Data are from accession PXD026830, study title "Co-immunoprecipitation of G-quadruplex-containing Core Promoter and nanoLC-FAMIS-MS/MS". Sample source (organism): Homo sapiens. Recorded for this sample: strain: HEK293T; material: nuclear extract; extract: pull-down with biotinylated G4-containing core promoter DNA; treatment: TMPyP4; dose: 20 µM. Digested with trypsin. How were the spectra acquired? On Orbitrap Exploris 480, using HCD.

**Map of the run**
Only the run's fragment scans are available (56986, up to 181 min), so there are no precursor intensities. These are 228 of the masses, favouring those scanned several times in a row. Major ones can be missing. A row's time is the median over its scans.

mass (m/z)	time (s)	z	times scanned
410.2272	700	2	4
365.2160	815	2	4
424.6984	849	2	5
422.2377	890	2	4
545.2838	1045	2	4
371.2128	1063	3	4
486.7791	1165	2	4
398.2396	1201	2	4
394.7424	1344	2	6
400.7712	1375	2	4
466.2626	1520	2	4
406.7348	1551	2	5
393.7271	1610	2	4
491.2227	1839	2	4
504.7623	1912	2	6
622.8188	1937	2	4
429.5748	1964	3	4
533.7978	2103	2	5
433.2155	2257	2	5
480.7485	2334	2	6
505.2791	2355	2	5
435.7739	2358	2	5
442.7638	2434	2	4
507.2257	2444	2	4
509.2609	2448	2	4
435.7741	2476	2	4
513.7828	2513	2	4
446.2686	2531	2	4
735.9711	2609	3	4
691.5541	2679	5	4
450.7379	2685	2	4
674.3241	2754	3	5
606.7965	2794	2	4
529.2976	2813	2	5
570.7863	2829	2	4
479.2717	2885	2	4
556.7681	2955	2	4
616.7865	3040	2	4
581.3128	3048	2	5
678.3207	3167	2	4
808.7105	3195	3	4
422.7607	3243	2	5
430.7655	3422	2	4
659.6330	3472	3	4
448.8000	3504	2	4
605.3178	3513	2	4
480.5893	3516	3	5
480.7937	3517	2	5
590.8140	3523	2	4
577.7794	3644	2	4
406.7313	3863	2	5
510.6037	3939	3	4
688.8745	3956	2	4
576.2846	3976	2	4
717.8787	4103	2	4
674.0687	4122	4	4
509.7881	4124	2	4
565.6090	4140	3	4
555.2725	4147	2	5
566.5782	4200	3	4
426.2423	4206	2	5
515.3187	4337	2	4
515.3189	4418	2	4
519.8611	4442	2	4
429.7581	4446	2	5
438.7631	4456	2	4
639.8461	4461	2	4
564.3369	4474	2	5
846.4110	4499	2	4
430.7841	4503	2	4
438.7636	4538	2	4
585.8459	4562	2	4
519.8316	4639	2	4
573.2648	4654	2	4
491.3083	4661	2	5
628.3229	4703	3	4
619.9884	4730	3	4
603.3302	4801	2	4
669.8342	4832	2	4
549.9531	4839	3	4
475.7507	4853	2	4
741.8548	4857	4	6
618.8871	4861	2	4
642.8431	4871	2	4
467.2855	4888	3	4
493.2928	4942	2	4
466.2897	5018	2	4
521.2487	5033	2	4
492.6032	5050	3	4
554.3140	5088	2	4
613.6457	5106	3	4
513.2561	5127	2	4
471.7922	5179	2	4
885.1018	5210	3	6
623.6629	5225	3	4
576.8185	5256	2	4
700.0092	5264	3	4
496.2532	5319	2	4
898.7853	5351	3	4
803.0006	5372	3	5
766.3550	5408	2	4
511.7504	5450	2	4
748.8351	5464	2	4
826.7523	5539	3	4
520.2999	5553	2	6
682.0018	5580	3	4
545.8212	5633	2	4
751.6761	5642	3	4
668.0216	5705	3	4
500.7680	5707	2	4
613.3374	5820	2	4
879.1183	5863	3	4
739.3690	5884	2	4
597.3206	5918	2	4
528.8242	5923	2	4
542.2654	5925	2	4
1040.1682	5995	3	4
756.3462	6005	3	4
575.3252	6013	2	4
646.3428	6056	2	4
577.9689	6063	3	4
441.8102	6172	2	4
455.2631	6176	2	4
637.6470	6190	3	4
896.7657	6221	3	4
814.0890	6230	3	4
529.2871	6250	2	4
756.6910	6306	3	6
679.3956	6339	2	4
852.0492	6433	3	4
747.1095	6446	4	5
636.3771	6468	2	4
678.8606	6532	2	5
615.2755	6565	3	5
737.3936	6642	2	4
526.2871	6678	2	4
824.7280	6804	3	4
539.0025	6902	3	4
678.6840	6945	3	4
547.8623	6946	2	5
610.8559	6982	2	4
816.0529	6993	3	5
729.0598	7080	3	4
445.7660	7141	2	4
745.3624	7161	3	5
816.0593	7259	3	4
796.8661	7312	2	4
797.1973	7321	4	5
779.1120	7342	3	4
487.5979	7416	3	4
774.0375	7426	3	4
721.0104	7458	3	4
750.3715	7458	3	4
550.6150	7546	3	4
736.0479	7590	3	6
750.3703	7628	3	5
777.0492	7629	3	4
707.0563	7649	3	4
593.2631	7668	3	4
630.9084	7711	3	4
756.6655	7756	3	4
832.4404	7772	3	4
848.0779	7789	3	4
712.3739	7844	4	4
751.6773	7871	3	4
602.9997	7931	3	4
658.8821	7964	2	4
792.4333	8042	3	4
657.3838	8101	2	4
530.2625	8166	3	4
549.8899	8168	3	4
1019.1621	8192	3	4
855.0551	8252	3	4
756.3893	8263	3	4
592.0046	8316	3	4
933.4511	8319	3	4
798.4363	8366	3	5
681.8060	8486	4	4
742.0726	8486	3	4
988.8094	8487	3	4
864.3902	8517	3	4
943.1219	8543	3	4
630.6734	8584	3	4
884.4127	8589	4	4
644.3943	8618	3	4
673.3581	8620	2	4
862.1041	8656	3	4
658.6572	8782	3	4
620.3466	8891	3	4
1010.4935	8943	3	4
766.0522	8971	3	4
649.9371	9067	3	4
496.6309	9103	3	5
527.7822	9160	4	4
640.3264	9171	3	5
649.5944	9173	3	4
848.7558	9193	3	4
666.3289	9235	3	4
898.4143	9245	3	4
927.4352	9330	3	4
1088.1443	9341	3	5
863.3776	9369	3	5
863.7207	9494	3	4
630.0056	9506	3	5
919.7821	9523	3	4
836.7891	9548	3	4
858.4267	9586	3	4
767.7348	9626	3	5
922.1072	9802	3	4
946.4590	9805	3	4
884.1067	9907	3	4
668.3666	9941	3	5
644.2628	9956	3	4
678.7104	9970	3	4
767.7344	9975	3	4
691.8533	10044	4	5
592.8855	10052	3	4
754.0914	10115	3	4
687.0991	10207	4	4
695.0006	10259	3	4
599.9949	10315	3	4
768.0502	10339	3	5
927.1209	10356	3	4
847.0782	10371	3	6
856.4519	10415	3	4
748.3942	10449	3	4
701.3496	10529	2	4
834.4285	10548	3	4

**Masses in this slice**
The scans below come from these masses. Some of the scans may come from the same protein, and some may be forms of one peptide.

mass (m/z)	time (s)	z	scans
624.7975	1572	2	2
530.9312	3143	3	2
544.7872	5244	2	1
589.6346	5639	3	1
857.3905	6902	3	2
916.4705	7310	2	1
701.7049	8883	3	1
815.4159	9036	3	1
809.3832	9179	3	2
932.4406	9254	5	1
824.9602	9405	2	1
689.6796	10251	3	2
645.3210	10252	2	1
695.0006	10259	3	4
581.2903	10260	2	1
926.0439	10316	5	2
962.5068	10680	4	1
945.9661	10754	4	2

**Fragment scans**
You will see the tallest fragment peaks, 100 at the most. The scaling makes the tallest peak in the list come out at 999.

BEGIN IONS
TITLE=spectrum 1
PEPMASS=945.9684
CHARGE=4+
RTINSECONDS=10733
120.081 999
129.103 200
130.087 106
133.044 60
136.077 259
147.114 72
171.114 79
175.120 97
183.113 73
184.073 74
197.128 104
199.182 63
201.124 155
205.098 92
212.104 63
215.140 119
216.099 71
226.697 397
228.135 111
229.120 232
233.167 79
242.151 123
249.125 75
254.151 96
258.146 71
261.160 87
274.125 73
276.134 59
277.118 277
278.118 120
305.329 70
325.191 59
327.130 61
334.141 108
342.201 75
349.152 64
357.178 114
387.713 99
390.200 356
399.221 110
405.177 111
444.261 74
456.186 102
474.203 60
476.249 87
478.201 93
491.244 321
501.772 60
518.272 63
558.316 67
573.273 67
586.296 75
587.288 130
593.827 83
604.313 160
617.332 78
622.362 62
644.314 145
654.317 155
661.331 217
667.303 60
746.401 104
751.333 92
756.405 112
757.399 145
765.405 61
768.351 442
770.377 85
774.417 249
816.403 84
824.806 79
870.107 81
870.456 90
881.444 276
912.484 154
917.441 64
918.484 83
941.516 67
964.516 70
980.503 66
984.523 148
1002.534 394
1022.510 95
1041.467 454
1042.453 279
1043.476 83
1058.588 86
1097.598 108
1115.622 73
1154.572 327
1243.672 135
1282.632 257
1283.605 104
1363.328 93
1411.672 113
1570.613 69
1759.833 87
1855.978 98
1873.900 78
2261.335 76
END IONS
Best match: QGASFIGILDIAGFEIFELNSFEQLC[Carbamidomethyl]INYTNEK
Conf.: near certain
Ion assignments:
imm F: 120.081
y1-H2O: 129.103
y1-NH3: 130.087
imm C(cam): 133.044
imm Y: 136.077
y1: 147.114
int IG: 171.114
int LD-CO: 201.124
int GF: 205.098
int TN: 216.099
int LN: 228.135
int LD: 229.120
int FI-CO: 233.167
int QL: 242.151
int FE-CO: 249.125
y2-H2O: 258.146
int FI: 261.160
int LC[Carbamidomethyl]: 274.125
int AGF: 276.134
int FE: 277.118
b4-NH3: 327.130
int GFE: 334.141
int NSF: 349.152
int ELN: 357.178
y3: 390.200
int FEQ: 405.177
b5-NH3: 474.203
y4: 491.244
b6-H2O: 586.296
b6-NH3: 587.288
b6: 604.313
b7-NH3: 644.314
y5: 654.317
b7: 661.331
y6-NH3: 751.333
b8-H2O: 756.405
b8-NH3: 757.399
y6: 768.351
b8: 774.417
b9-NH3: 870.456
y7: 881.444
b10-H2O: 984.523
b10: 1002.534
y8: 1041.467
b11-H2O: 1097.598
b11: 1115.622
y9: 1154.572
b13: 1243.672
y10: 1282.632
y11: 1411.672
y14: 1759.833

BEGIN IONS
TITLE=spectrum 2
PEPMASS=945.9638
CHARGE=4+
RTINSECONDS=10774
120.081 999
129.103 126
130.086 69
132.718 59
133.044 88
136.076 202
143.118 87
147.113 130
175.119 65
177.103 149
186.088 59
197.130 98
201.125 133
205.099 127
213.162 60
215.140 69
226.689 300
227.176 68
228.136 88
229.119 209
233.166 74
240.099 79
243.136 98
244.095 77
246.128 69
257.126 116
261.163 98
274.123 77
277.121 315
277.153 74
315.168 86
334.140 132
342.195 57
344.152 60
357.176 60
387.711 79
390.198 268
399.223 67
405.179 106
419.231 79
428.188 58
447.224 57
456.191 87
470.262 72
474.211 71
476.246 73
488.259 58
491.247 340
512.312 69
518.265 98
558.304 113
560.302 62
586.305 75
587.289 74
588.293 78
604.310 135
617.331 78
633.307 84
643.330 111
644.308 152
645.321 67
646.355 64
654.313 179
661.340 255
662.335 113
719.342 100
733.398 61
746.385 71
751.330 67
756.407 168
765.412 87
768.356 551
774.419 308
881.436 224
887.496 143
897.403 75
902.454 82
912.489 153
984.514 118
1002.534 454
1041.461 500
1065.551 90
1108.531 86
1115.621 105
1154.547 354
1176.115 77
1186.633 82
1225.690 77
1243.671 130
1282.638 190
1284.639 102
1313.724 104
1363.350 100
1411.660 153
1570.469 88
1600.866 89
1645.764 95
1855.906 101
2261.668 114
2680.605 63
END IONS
The same precursor as scan 1. The peaks in common include scan 1's y3, y4, y5, y6, y7, y8, y9 and y11.
Best match: QGASFIGILDIAGFEIFELNSFEQLC[Carbamidomethyl]INYTNEK
Conf.: near certain
Ion assignments:
imm F: 120.081
y1-H2O: 129.103
y1-NH3: 130.086
imm C(cam): 133.044
imm Y: 136.076
y1: 147.113
int GF-CO: 177.103
b2: 186.088
int LD-CO: 201.125
int GF: 205.099
int EI-CO: 215.140
int IL: 227.176
int LN: 228.136
int LD: 229.119
int FI-CO: 233.166
b3-NH3: 240.099
int EI: 243.136
int NE: 244.095
y4 2+: 246.128
b3: 257.126
int FI: 261.163
int LC[Carbamidomethyl]: 274.123
int FE: 277.121
int LNS: 315.168
int GFE: 334.140
b4: 344.152
int ELN: 357.176
y3: 390.198
int GILD: 399.223
int FEQ: 405.179
int ASFI: 419.231
int GFEI: 447.224
y4: 491.247
int FEQL: 518.265
b6-H2O: 586.305
b6-NH3: 587.289
b6: 604.310
y10-NH3 2+: 633.307
b7-H2O: 643.330
b7-NH3: 644.308
y5: 654.313
b7: 661.340
y6-NH3: 751.330
b8-H2O: 756.407
y6: 768.356
b8: 774.419
y7: 881.436
b9: 887.496
b10-H2O: 984.514
b10: 1002.534
y8: 1041.461
b11: 1115.621
y9: 1154.547
b12: 1186.633
b13: 1243.671
y11: 1411.660
y13: 1645.764

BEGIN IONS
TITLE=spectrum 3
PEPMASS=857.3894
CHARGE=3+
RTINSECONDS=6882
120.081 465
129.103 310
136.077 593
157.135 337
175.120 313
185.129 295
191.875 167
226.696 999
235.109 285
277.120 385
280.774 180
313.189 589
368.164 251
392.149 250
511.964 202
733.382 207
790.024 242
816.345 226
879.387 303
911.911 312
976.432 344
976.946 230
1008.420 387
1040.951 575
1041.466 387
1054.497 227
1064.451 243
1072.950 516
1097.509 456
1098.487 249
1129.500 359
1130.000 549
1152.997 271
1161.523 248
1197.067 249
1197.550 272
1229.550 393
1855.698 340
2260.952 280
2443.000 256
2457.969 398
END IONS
Best match: IAQLEEELEEEQSNM[Oxidation]ELLNDR with a sodium ion in place of a proton (+21.982 Da) (unlocalised)
Conf.: toss-up
Ion assignments:
a2: 157.135
y1: 175.120
b2: 185.129
b3: 313.189
y14 2+: 879.387
y16-CH4SO 2+: 976.432
y16 2+: 1008.420
y17-CH4SO 2+: 1040.951
y17-NH3 2+: 1064.451
y17 2+: 1072.950
y9: 1129.500

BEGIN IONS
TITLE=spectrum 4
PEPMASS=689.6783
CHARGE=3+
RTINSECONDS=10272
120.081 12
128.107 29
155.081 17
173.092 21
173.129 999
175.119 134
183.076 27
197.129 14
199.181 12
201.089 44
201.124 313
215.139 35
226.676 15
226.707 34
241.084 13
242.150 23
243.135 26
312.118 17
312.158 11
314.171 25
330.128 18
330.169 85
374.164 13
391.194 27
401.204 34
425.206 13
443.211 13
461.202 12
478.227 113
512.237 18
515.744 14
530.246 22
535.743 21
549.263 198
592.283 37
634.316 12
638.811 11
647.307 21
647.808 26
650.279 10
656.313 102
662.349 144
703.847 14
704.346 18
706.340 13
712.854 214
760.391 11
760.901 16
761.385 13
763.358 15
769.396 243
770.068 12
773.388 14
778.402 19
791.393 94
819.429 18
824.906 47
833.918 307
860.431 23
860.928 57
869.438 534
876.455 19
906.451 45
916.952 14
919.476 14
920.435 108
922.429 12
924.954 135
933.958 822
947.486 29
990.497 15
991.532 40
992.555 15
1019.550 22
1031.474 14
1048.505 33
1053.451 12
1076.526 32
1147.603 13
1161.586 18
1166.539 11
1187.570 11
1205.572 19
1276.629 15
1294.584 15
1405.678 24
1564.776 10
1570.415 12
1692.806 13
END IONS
Best match: not identified

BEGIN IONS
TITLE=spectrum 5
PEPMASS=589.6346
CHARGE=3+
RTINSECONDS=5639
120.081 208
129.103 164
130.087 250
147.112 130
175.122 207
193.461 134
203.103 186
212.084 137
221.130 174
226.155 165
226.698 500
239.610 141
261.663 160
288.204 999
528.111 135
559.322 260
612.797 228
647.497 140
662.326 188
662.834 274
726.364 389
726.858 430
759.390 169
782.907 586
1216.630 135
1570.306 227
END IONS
Best match: TTLQVDTLNAELAAER plus a sodium ion in place of a proton (+21.982 Da), site not determined
Conf.: toss-up
Ion assignments:
y1: 175.122
b2: 203.103
y5: 559.322
y11 2+: 612.797
y12 2+: 662.326
y13 2+: 726.364
y7: 759.390
y14 2+: 782.907

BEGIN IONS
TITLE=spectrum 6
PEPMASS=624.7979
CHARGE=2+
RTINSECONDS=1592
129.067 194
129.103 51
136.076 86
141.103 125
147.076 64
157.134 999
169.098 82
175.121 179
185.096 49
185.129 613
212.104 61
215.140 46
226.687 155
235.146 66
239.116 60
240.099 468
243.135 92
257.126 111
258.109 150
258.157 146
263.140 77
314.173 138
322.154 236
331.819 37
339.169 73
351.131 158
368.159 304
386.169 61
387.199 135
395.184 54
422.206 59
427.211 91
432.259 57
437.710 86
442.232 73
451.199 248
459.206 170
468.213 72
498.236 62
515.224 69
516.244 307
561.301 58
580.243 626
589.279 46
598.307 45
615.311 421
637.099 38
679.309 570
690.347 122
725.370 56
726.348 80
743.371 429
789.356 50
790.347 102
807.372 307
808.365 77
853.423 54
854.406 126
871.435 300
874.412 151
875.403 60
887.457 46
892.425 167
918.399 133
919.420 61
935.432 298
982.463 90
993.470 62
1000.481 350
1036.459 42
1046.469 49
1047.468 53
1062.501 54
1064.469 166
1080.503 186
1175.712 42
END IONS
Best match: ALEQQVEEM[Oxidation]R
Conf.: near certain
Ion assignments:
a2: 157.134
y1: 175.121
b2: 185.129
int LE-CO: 215.140
int EQ-H2O: 240.099
int LE: 243.135
int QQ: 257.126
int EQ: 258.109
y2-CH4SO: 258.157
b3: 314.173
y2: 322.154
int EQQ-H2O: 368.159
int EQQ: 386.169
y3-CH4SO: 387.199
y6-H2O 2+: 395.184
b4: 442.232
y3: 451.199
y7-H2O 2+: 459.206
y7 2+: 468.213
y4-CH4SO: 516.244
y4: 580.243
y9 2+: 589.279
y5-CH4SO: 615.311
y5: 679.309
y6-CH4SO: 743.371
y6-H2O: 789.356
y6-NH3: 790.347
y6: 807.372
y7-CH4SO: 871.435
y7-NH3: 918.399
y7: 935.432
y8-CH4SO: 1000.481
y8-H2O: 1046.469
y8-H2O iso1: 1047.468
y8: 1064.469

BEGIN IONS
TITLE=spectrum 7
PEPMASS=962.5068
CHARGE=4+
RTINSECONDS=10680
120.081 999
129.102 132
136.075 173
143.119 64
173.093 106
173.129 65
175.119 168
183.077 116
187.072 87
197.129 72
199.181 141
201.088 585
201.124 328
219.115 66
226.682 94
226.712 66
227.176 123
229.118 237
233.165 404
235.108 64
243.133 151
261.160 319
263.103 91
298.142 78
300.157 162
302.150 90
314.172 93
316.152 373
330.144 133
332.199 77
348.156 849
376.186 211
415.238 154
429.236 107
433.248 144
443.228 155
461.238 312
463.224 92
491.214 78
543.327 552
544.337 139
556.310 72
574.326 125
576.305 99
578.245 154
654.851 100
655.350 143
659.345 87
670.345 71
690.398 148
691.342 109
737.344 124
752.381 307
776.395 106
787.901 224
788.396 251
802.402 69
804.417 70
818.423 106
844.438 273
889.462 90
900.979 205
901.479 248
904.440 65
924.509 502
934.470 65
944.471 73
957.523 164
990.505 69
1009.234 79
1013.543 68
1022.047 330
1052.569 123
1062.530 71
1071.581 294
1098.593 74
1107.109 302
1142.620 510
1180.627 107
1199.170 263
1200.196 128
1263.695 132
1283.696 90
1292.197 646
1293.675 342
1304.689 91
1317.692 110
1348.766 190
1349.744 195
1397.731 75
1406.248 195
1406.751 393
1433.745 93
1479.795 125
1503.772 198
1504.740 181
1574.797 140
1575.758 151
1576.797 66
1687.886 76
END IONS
Best match: EAFILSDLFDIGELAAVELLLAGEHQQPHFPGLTR
Conf.: near certain
Ion assignments:
imm F: 120.081
a2: 173.093
int LS-CO: 173.129
y1: 175.119
b2-H2O: 183.077
int GE: 187.072
int IL-CO: 199.181
b2: 201.088
int LS: 201.124
int AF: 219.115
int IL: 227.176
int DL: 229.118
int FI-CO: 233.165
int FD-CO: 235.108
int EL: 243.133
int FI: 261.160
int FD: 263.103
int LSD-H2O: 298.142
int IGE: 300.157
int FPG: 302.150
int ELA: 314.172
int LSD: 316.152
b3-H2O: 330.144
int AFI: 332.199
b3: 348.156
int DLF: 376.186
int FPGL: 415.238
int ILSD: 429.236
a4: 433.248
b4-H2O: 443.228
b4: 461.238
int SDLF: 463.224
int DLFD: 491.214
y5: 543.327
b5-H2O: 556.310
b5: 574.326
y11 2+: 659.345
y6: 690.398
y13 2+: 752.381
b7: 776.395
y14 2+: 787.901
y14 2+ iso1: 788.396
y15 2+: 844.438
b8: 889.462
y16 2+: 900.979
y16 2+ iso1: 901.479
y8: 924.509
y17 2+: 957.523
y18-NH3 2+: 1013.543
y18 2+: 1022.047
y9: 1052.569
y19 2+: 1071.581
y20-NH3 2+: 1098.593
y20 2+: 1107.109
y21 2+: 1142.620
y10: 1180.627
y22 2+: 1199.170
y23 2+: 1263.695
y24-NH3 2+: 1283.696
y24 2+: 1292.197
y11: 1317.692
y26-NH3 2+: 1397.731
y26 2+: 1406.248
y26 2+ iso1: 1406.751
y27 2+: 1479.795
y13: 1503.772
y14: 1574.797
y15: 1687.886

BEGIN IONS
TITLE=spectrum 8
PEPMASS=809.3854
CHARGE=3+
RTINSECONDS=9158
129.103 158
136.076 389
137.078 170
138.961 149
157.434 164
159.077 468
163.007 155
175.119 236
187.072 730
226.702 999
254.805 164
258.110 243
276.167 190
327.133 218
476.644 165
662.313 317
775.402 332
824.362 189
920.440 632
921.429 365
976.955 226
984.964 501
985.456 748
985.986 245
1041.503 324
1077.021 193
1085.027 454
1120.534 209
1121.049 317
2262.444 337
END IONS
Best match: DAASLESQLQDTQELLQEETR, carrying a sodium ion in place of a proton (+21.982 Da) at an undetermined site
Conf.: toss-up
Ion assignments:
a2: 159.077
y1: 175.119
b2: 187.072
b3: 258.110
y2: 276.167
b4-H2O: 327.133
y5: 662.313
y6: 775.402
y15 2+: 920.440
y16 2+: 984.964
y17 2+: 1041.503
y18 2+: 1085.027
y19 2+: 1120.534

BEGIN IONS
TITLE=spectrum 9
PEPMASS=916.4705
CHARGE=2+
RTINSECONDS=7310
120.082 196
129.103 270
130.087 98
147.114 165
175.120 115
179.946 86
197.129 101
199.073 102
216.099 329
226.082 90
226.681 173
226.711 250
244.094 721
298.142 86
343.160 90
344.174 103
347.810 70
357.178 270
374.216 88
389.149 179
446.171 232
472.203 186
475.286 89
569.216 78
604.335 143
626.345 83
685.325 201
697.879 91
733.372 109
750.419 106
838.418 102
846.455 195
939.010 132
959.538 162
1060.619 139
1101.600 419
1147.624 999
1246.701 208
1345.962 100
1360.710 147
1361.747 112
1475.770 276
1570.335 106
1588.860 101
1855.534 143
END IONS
Best match: NELDNVSTLLEEAEKK
Conf.: near certain
Ion assignments:
y1-H2O: 129.103
y1-NH3: 130.087
y1: 147.114
a2: 216.099
b2-H2O: 226.082
b2: 244.094
int LDN: 343.160
b3: 357.178
b4: 472.203
y4: 475.286
b5-NH3: 569.216
y5: 604.335
b6: 685.325
y6: 733.372
y7: 846.455
y8: 959.538
y10: 1147.624
y11: 1246.701
y12: 1360.710
y13: 1475.770
y14: 1588.860

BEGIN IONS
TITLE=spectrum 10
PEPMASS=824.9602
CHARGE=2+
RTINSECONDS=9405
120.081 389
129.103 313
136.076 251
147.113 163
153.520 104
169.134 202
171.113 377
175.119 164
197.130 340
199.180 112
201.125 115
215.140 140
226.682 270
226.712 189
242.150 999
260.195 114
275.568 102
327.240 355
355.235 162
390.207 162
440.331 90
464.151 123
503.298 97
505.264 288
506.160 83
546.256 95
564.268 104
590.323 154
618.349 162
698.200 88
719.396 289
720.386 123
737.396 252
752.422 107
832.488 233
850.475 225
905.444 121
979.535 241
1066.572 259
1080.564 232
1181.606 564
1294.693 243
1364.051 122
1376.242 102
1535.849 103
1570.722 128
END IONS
Best match: LGALLDSFITISEAAK
Conf.: near certain
Ion assignments:
imm F: 120.081
y1-H2O: 129.103
y1: 147.113
b2: 171.113
int IT-H2O: 197.130
y2-NH3: 201.125
int IT: 215.140
b3: 242.150
a4: 327.240
b4: 355.235
y5: 505.264
y6: 618.349
y7: 719.396
y8: 832.488
y9: 979.535
y10: 1066.572
y11: 1181.606
y12: 1294.693
y15: 1535.849

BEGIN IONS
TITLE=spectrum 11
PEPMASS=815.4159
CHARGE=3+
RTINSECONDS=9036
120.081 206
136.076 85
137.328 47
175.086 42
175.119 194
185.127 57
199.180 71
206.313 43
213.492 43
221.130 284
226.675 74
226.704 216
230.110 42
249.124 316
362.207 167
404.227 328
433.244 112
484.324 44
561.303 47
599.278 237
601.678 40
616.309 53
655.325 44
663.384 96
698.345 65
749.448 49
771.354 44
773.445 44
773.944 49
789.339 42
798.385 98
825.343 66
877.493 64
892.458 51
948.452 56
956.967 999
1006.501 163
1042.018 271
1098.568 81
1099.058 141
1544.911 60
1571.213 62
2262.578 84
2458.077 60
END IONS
Best match: TFIAVPASNSGLC[Carbamidomethyl]IVNDELFVR and a sodium ion in place of a proton (+21.982 Da), position not fixed by the fragments
Conf.: toss-up
Ion assignments:
imm F: 120.081
y1: 175.119
a2: 221.130
b2: 249.124
b3: 362.207
y3-NH3: 404.227
b4: 433.244
y5: 663.384
y17-NH3 2+: 948.452
y17 2+: 956.967
y18 2+: 1006.501
y19 2+: 1042.018
y20 2+: 1098.568

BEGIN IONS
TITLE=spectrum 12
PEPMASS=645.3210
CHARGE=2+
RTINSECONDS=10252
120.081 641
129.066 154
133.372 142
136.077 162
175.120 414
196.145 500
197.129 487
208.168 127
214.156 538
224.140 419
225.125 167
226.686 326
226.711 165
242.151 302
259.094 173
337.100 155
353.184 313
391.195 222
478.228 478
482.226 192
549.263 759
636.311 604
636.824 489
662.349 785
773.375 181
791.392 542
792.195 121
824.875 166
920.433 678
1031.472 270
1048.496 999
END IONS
Best match: QLQEELASSER
Conf.: near certain
Ion assignments:
y1: 175.120
a2: 214.156
b2-H2O: 224.140
b2-NH3: 225.125
b2: 242.151
int EE: 259.094
b3-NH3: 353.184
y3: 391.195
y4: 478.228
b4-NH3: 482.226
y5: 549.263
precursor-H2O 2+: 636.311
y6: 662.349
y7-H2O: 773.375
y7: 791.392
y8: 920.433
y9-NH3: 1031.472
y9: 1048.496

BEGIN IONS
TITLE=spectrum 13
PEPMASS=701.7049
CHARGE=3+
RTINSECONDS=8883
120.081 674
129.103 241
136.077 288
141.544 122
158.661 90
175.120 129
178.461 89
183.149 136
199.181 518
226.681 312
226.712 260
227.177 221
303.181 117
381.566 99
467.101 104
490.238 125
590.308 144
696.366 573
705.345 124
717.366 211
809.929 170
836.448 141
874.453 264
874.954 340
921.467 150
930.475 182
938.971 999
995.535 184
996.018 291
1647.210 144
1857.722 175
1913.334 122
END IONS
Best match: IIEENIPELLSLNLSNNR and a sodium ion in place of a proton (+21.982 Da), position not fixed by the fragments
Conf.: toss-up
Ion assignments:
y1: 175.120
a2: 199.181
b2: 227.177
y4: 490.238
y12 2+: 696.366
y6: 717.366
y14 2+: 809.929
y15 2+: 874.453
y15 2+ iso1: 874.954
y16-NH3 2+: 930.475
y16 2+: 938.971

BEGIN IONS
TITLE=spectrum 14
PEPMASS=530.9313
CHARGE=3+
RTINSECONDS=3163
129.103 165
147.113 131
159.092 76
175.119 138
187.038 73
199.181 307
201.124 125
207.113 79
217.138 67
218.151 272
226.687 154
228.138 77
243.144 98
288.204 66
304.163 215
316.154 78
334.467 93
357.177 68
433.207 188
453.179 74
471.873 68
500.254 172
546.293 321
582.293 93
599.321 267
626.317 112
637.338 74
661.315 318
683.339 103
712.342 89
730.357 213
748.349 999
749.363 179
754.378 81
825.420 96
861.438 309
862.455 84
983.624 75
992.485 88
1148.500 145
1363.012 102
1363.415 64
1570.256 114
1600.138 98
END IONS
Best match: NKQEVMISDLEER
Conf.: near certain
Ion assignments:
y1: 175.119
int IS: 201.124
b2: 243.144
y2: 304.163
int ISD: 316.154
int QEV: 357.177
y3: 433.207
b4: 500.254
y4: 546.293
b5-NH3: 582.293
b5: 599.321
y5: 661.315
b6-H2O: 712.342
b6: 730.357
y6: 748.349
b7-H2O: 825.420
y7: 861.438
y8: 992.485

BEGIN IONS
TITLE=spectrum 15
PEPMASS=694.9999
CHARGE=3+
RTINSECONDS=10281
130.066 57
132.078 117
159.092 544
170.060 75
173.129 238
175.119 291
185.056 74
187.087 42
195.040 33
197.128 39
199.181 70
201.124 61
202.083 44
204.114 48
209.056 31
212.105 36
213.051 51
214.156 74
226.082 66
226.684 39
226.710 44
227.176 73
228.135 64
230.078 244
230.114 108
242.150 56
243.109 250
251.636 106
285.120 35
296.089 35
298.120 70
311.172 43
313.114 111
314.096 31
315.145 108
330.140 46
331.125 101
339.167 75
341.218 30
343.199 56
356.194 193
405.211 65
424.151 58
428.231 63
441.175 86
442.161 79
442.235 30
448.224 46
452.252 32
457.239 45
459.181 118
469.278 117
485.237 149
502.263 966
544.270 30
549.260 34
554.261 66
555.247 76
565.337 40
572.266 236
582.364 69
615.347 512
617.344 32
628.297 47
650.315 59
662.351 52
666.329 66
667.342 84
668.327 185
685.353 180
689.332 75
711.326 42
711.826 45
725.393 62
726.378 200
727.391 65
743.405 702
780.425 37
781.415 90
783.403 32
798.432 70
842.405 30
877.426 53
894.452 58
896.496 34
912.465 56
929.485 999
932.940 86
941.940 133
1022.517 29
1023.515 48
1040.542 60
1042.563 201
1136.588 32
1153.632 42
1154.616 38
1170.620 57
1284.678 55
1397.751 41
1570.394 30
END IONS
Best match: no confident match

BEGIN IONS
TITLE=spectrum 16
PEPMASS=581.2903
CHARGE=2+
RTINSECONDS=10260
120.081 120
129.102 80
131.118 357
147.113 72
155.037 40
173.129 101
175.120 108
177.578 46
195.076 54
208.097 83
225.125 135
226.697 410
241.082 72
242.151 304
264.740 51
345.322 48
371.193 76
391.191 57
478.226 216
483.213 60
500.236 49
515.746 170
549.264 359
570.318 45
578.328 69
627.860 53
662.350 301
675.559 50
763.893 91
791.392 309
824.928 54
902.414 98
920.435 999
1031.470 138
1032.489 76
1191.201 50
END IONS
Relative to scan 12, the neutral mass is about 128.06 Da lighter. Recurring here: that scan's y1, y3, y4, y5, y6, y7 and y8.
Best match: LQEELASSER
Conf.: near certain
Ion assignments:
y1: 175.120
b2-NH3: 225.125
b2: 242.151
b3: 371.193
y3: 391.191
y4: 478.226
b4-NH3: 483.213
b4: 500.236
y9-H2O 2+: 515.746
y5: 549.264
y6: 662.350
y7: 791.392
y8-H2O: 902.414
y8: 920.435
y9-NH3: 1031.470

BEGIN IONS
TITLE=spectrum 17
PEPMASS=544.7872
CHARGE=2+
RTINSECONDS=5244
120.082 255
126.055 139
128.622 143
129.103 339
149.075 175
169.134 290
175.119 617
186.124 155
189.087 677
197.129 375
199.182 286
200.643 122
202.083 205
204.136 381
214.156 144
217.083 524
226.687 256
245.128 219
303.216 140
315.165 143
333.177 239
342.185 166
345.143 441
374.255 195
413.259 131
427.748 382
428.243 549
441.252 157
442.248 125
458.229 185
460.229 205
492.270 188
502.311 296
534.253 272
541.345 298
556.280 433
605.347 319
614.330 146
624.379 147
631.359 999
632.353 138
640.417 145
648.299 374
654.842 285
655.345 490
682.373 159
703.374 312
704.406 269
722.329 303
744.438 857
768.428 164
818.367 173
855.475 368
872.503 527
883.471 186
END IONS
Best match: SEQLEQAKR
Conf.: near certain
Ion assignments:
y1: 175.119
a2: 189.087
b2: 217.083
y2: 303.216
b3: 345.143
y3: 374.255
y7-H2O 2+: 427.748
y7-NH3 2+: 428.243
b4: 458.229
y8-H2O 2+: 492.270
y4: 502.311
y5-NH3: 614.330
y5: 631.359
y6: 744.438
y7-NH3: 855.475
y7: 872.503

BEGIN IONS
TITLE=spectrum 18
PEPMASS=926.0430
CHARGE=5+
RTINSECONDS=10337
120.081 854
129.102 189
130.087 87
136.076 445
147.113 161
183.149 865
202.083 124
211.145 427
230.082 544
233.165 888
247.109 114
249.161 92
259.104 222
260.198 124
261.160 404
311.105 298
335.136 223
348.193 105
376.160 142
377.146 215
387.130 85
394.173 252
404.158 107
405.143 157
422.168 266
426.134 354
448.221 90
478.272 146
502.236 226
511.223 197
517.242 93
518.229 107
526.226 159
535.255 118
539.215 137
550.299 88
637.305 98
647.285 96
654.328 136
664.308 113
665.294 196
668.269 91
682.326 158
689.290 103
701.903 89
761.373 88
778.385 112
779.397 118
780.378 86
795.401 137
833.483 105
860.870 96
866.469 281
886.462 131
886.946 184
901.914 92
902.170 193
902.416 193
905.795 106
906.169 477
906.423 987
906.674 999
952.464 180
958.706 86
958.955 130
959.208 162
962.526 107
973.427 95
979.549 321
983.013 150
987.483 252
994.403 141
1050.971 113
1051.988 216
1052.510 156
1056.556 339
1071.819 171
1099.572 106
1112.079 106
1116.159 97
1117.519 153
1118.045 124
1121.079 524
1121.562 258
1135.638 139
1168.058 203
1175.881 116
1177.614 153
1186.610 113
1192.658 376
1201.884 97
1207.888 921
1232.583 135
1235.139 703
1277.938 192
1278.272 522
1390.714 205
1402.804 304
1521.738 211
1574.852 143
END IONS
Best match: FLSNGYIPIPGQQDKDNFQETMEAMHIMGFSHEEILSMLK
Conf.: near certain
Ion assignments:
imm F: 120.081
y1-H2O: 129.102
y1-NH3: 130.087
imm Y: 136.076
y1: 147.113
a2: 233.165
int SNG: 259.104
y2: 260.198
b2: 261.160
int NGY: 335.136
b3: 348.193
int DNF: 377.146
int SNGY: 422.168
int NGYI: 448.221
y4: 478.272
b5-NH3: 502.236
int PGQQD: 526.226
y9 2+: 550.299
a6: 654.328
b6-H2O: 664.308
b6-NH3: 665.294
b6: 682.326
y13 2+: 761.373
b7-NH3: 778.385
b7: 795.401
y7: 833.483
y15 2+: 886.462
y8: 962.526
y17 2+: 987.483
y18 2+: 1051.988
y9: 1099.572
y19 2+: 1117.519
y20 2+: 1168.058
y10: 1186.610
y31 3+: 1207.888
y21 2+: 1232.583
y33 3+: 1277.938
y33 3+ iso1: 1278.272
y12: 1390.714
y13: 1521.738

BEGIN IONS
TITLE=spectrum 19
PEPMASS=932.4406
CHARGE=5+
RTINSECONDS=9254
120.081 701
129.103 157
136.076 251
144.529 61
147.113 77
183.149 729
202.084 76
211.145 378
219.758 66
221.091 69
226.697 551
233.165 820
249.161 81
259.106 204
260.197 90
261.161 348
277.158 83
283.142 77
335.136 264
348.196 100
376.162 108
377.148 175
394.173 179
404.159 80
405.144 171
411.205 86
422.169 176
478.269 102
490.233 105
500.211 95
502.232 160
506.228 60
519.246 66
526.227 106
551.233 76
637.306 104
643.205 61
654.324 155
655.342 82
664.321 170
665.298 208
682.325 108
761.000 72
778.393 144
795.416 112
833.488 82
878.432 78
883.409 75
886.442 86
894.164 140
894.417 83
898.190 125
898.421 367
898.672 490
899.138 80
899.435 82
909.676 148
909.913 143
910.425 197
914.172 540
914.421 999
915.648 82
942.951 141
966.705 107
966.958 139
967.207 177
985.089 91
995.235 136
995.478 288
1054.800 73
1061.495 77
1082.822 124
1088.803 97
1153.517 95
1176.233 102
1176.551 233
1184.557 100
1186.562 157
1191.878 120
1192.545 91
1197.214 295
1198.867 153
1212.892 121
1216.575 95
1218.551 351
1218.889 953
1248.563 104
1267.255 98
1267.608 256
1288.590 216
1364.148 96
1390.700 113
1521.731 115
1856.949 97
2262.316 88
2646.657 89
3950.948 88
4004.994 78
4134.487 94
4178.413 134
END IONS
Compared with scan 18, this peptide measures about 31.99 Da heavier. Shared peaks include that scan's b7, y1, y2, y4, y7, y12, y13 and y15 2+. Shifted by that mass, divided by the ion's charge: that scan's y21 2+ to 1248.563, y31 3+ to 1218.551, y33 3+ to 1288.590.
Best match: FLSNGYIPIPGQQDKDNFQETM[Oxidation]EAM[Oxidation]HIMGFSHEEILSMLK
Conf.: very likely
Ion assignments:
imm F: 120.081
y1-H2O: 129.103
imm Y: 136.076
y1: 147.113
a2: 233.165
int SNG: 259.106
y2: 260.197
b2: 261.161
int PGQ: 283.142
int NGY: 335.136
b3: 348.196
int DNF: 377.148
int SNGY: 422.169
y4: 478.269
b5-NH3: 502.232
int FQET: 506.228
b5: 519.246
int PGQQD: 526.227
a6: 654.324
b6-H2O: 664.321
b6-NH3: 665.298
b6: 682.325
b7: 795.416
y7: 833.488
b16-H2O 2+: 878.432
y15 2+: 886.442
y17 2+: 995.478
y21-CH4SO 2+: 1216.575
y31 3+: 1218.551
y31 3+ iso1: 1218.889
y21 2+: 1248.563
y33 3+: 1288.590
y12: 1390.700
y13: 1521.731

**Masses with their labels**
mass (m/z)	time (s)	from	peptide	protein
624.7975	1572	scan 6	ALEQQVEEM[Oxidation]R	MYH10
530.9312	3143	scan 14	NKQEVMISDLEER	MYH10
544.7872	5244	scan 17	SEQLEQAKR	MYH10
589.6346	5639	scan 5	TTLQVDTLNAELAAER + a sodium ion in place of a proton (+21.982 Da) (site open) (only a guess)	MYH10, if the peptide is right
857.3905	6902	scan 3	IAQLEEELEEEQSNM[Oxidation]ELLNDR + a sodium ion in place of a proton (+21.982 Da) (site open) (only a guess)	MYH10, if the peptide is right
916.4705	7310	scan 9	NELDNVSTLLEEAEKK	MYH10
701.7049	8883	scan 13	IIEENIPELLSLNLSNNR and a sodium ion in place of a proton (+21.982 Da), position not fixed by the fragments (only a guess)	NXF1, if the peptide is right
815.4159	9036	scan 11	TFIAVPASNSGLC[Carbamidomethyl]IVNDELFVR, carrying a sodium ion in place of a proton (+21.982 Da) at an undetermined site (only a guess)	NXF1, if the peptide is right
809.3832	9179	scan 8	DAASLESQLQDTQELLQEETR with a sodium ion in place of a proton (+21.982 Da) (unlocalised) (only a guess)	MYH10, if the peptide is right
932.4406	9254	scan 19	FLSNGYIPIPGQQDKDNFQETM[Oxidation]EAM[Oxidation]HIMGFSHEEILSMLK	MYH10
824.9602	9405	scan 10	LGALLDSFITISEAAK	CUSTOS
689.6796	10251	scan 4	unlabelled	-
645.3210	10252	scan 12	QLQEELASSER	MYH10
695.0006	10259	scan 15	unlabelled	-
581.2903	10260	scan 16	LQEELASSER	MYH10
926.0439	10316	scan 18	FLSNGYIPIPGQQDKDNFQETMEAMHIMGFSHEEILSMLK	MYH10
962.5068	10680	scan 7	EAFILSDLFDIGELAAVELLLAGEHQQPHFPGLTR	NUP205
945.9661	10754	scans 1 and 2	QGASFIGILDIAGFEIFELNSFEQLC[Carbamidomethyl]INYTNEK	MYH10

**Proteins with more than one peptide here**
- Scans 1, 2, 6, 9, 12, 14, 16, 17, 18 and 19: 8 peptides of Myosin-10 (MYH10, P35580). These scans cover residues 309-348, 450-482, 1030-1042, 1209-1217, 1287-1302, 1536-1545 and 1691-1701 of its 1976 residues. Scans 3, 5 and 8 may belong here too.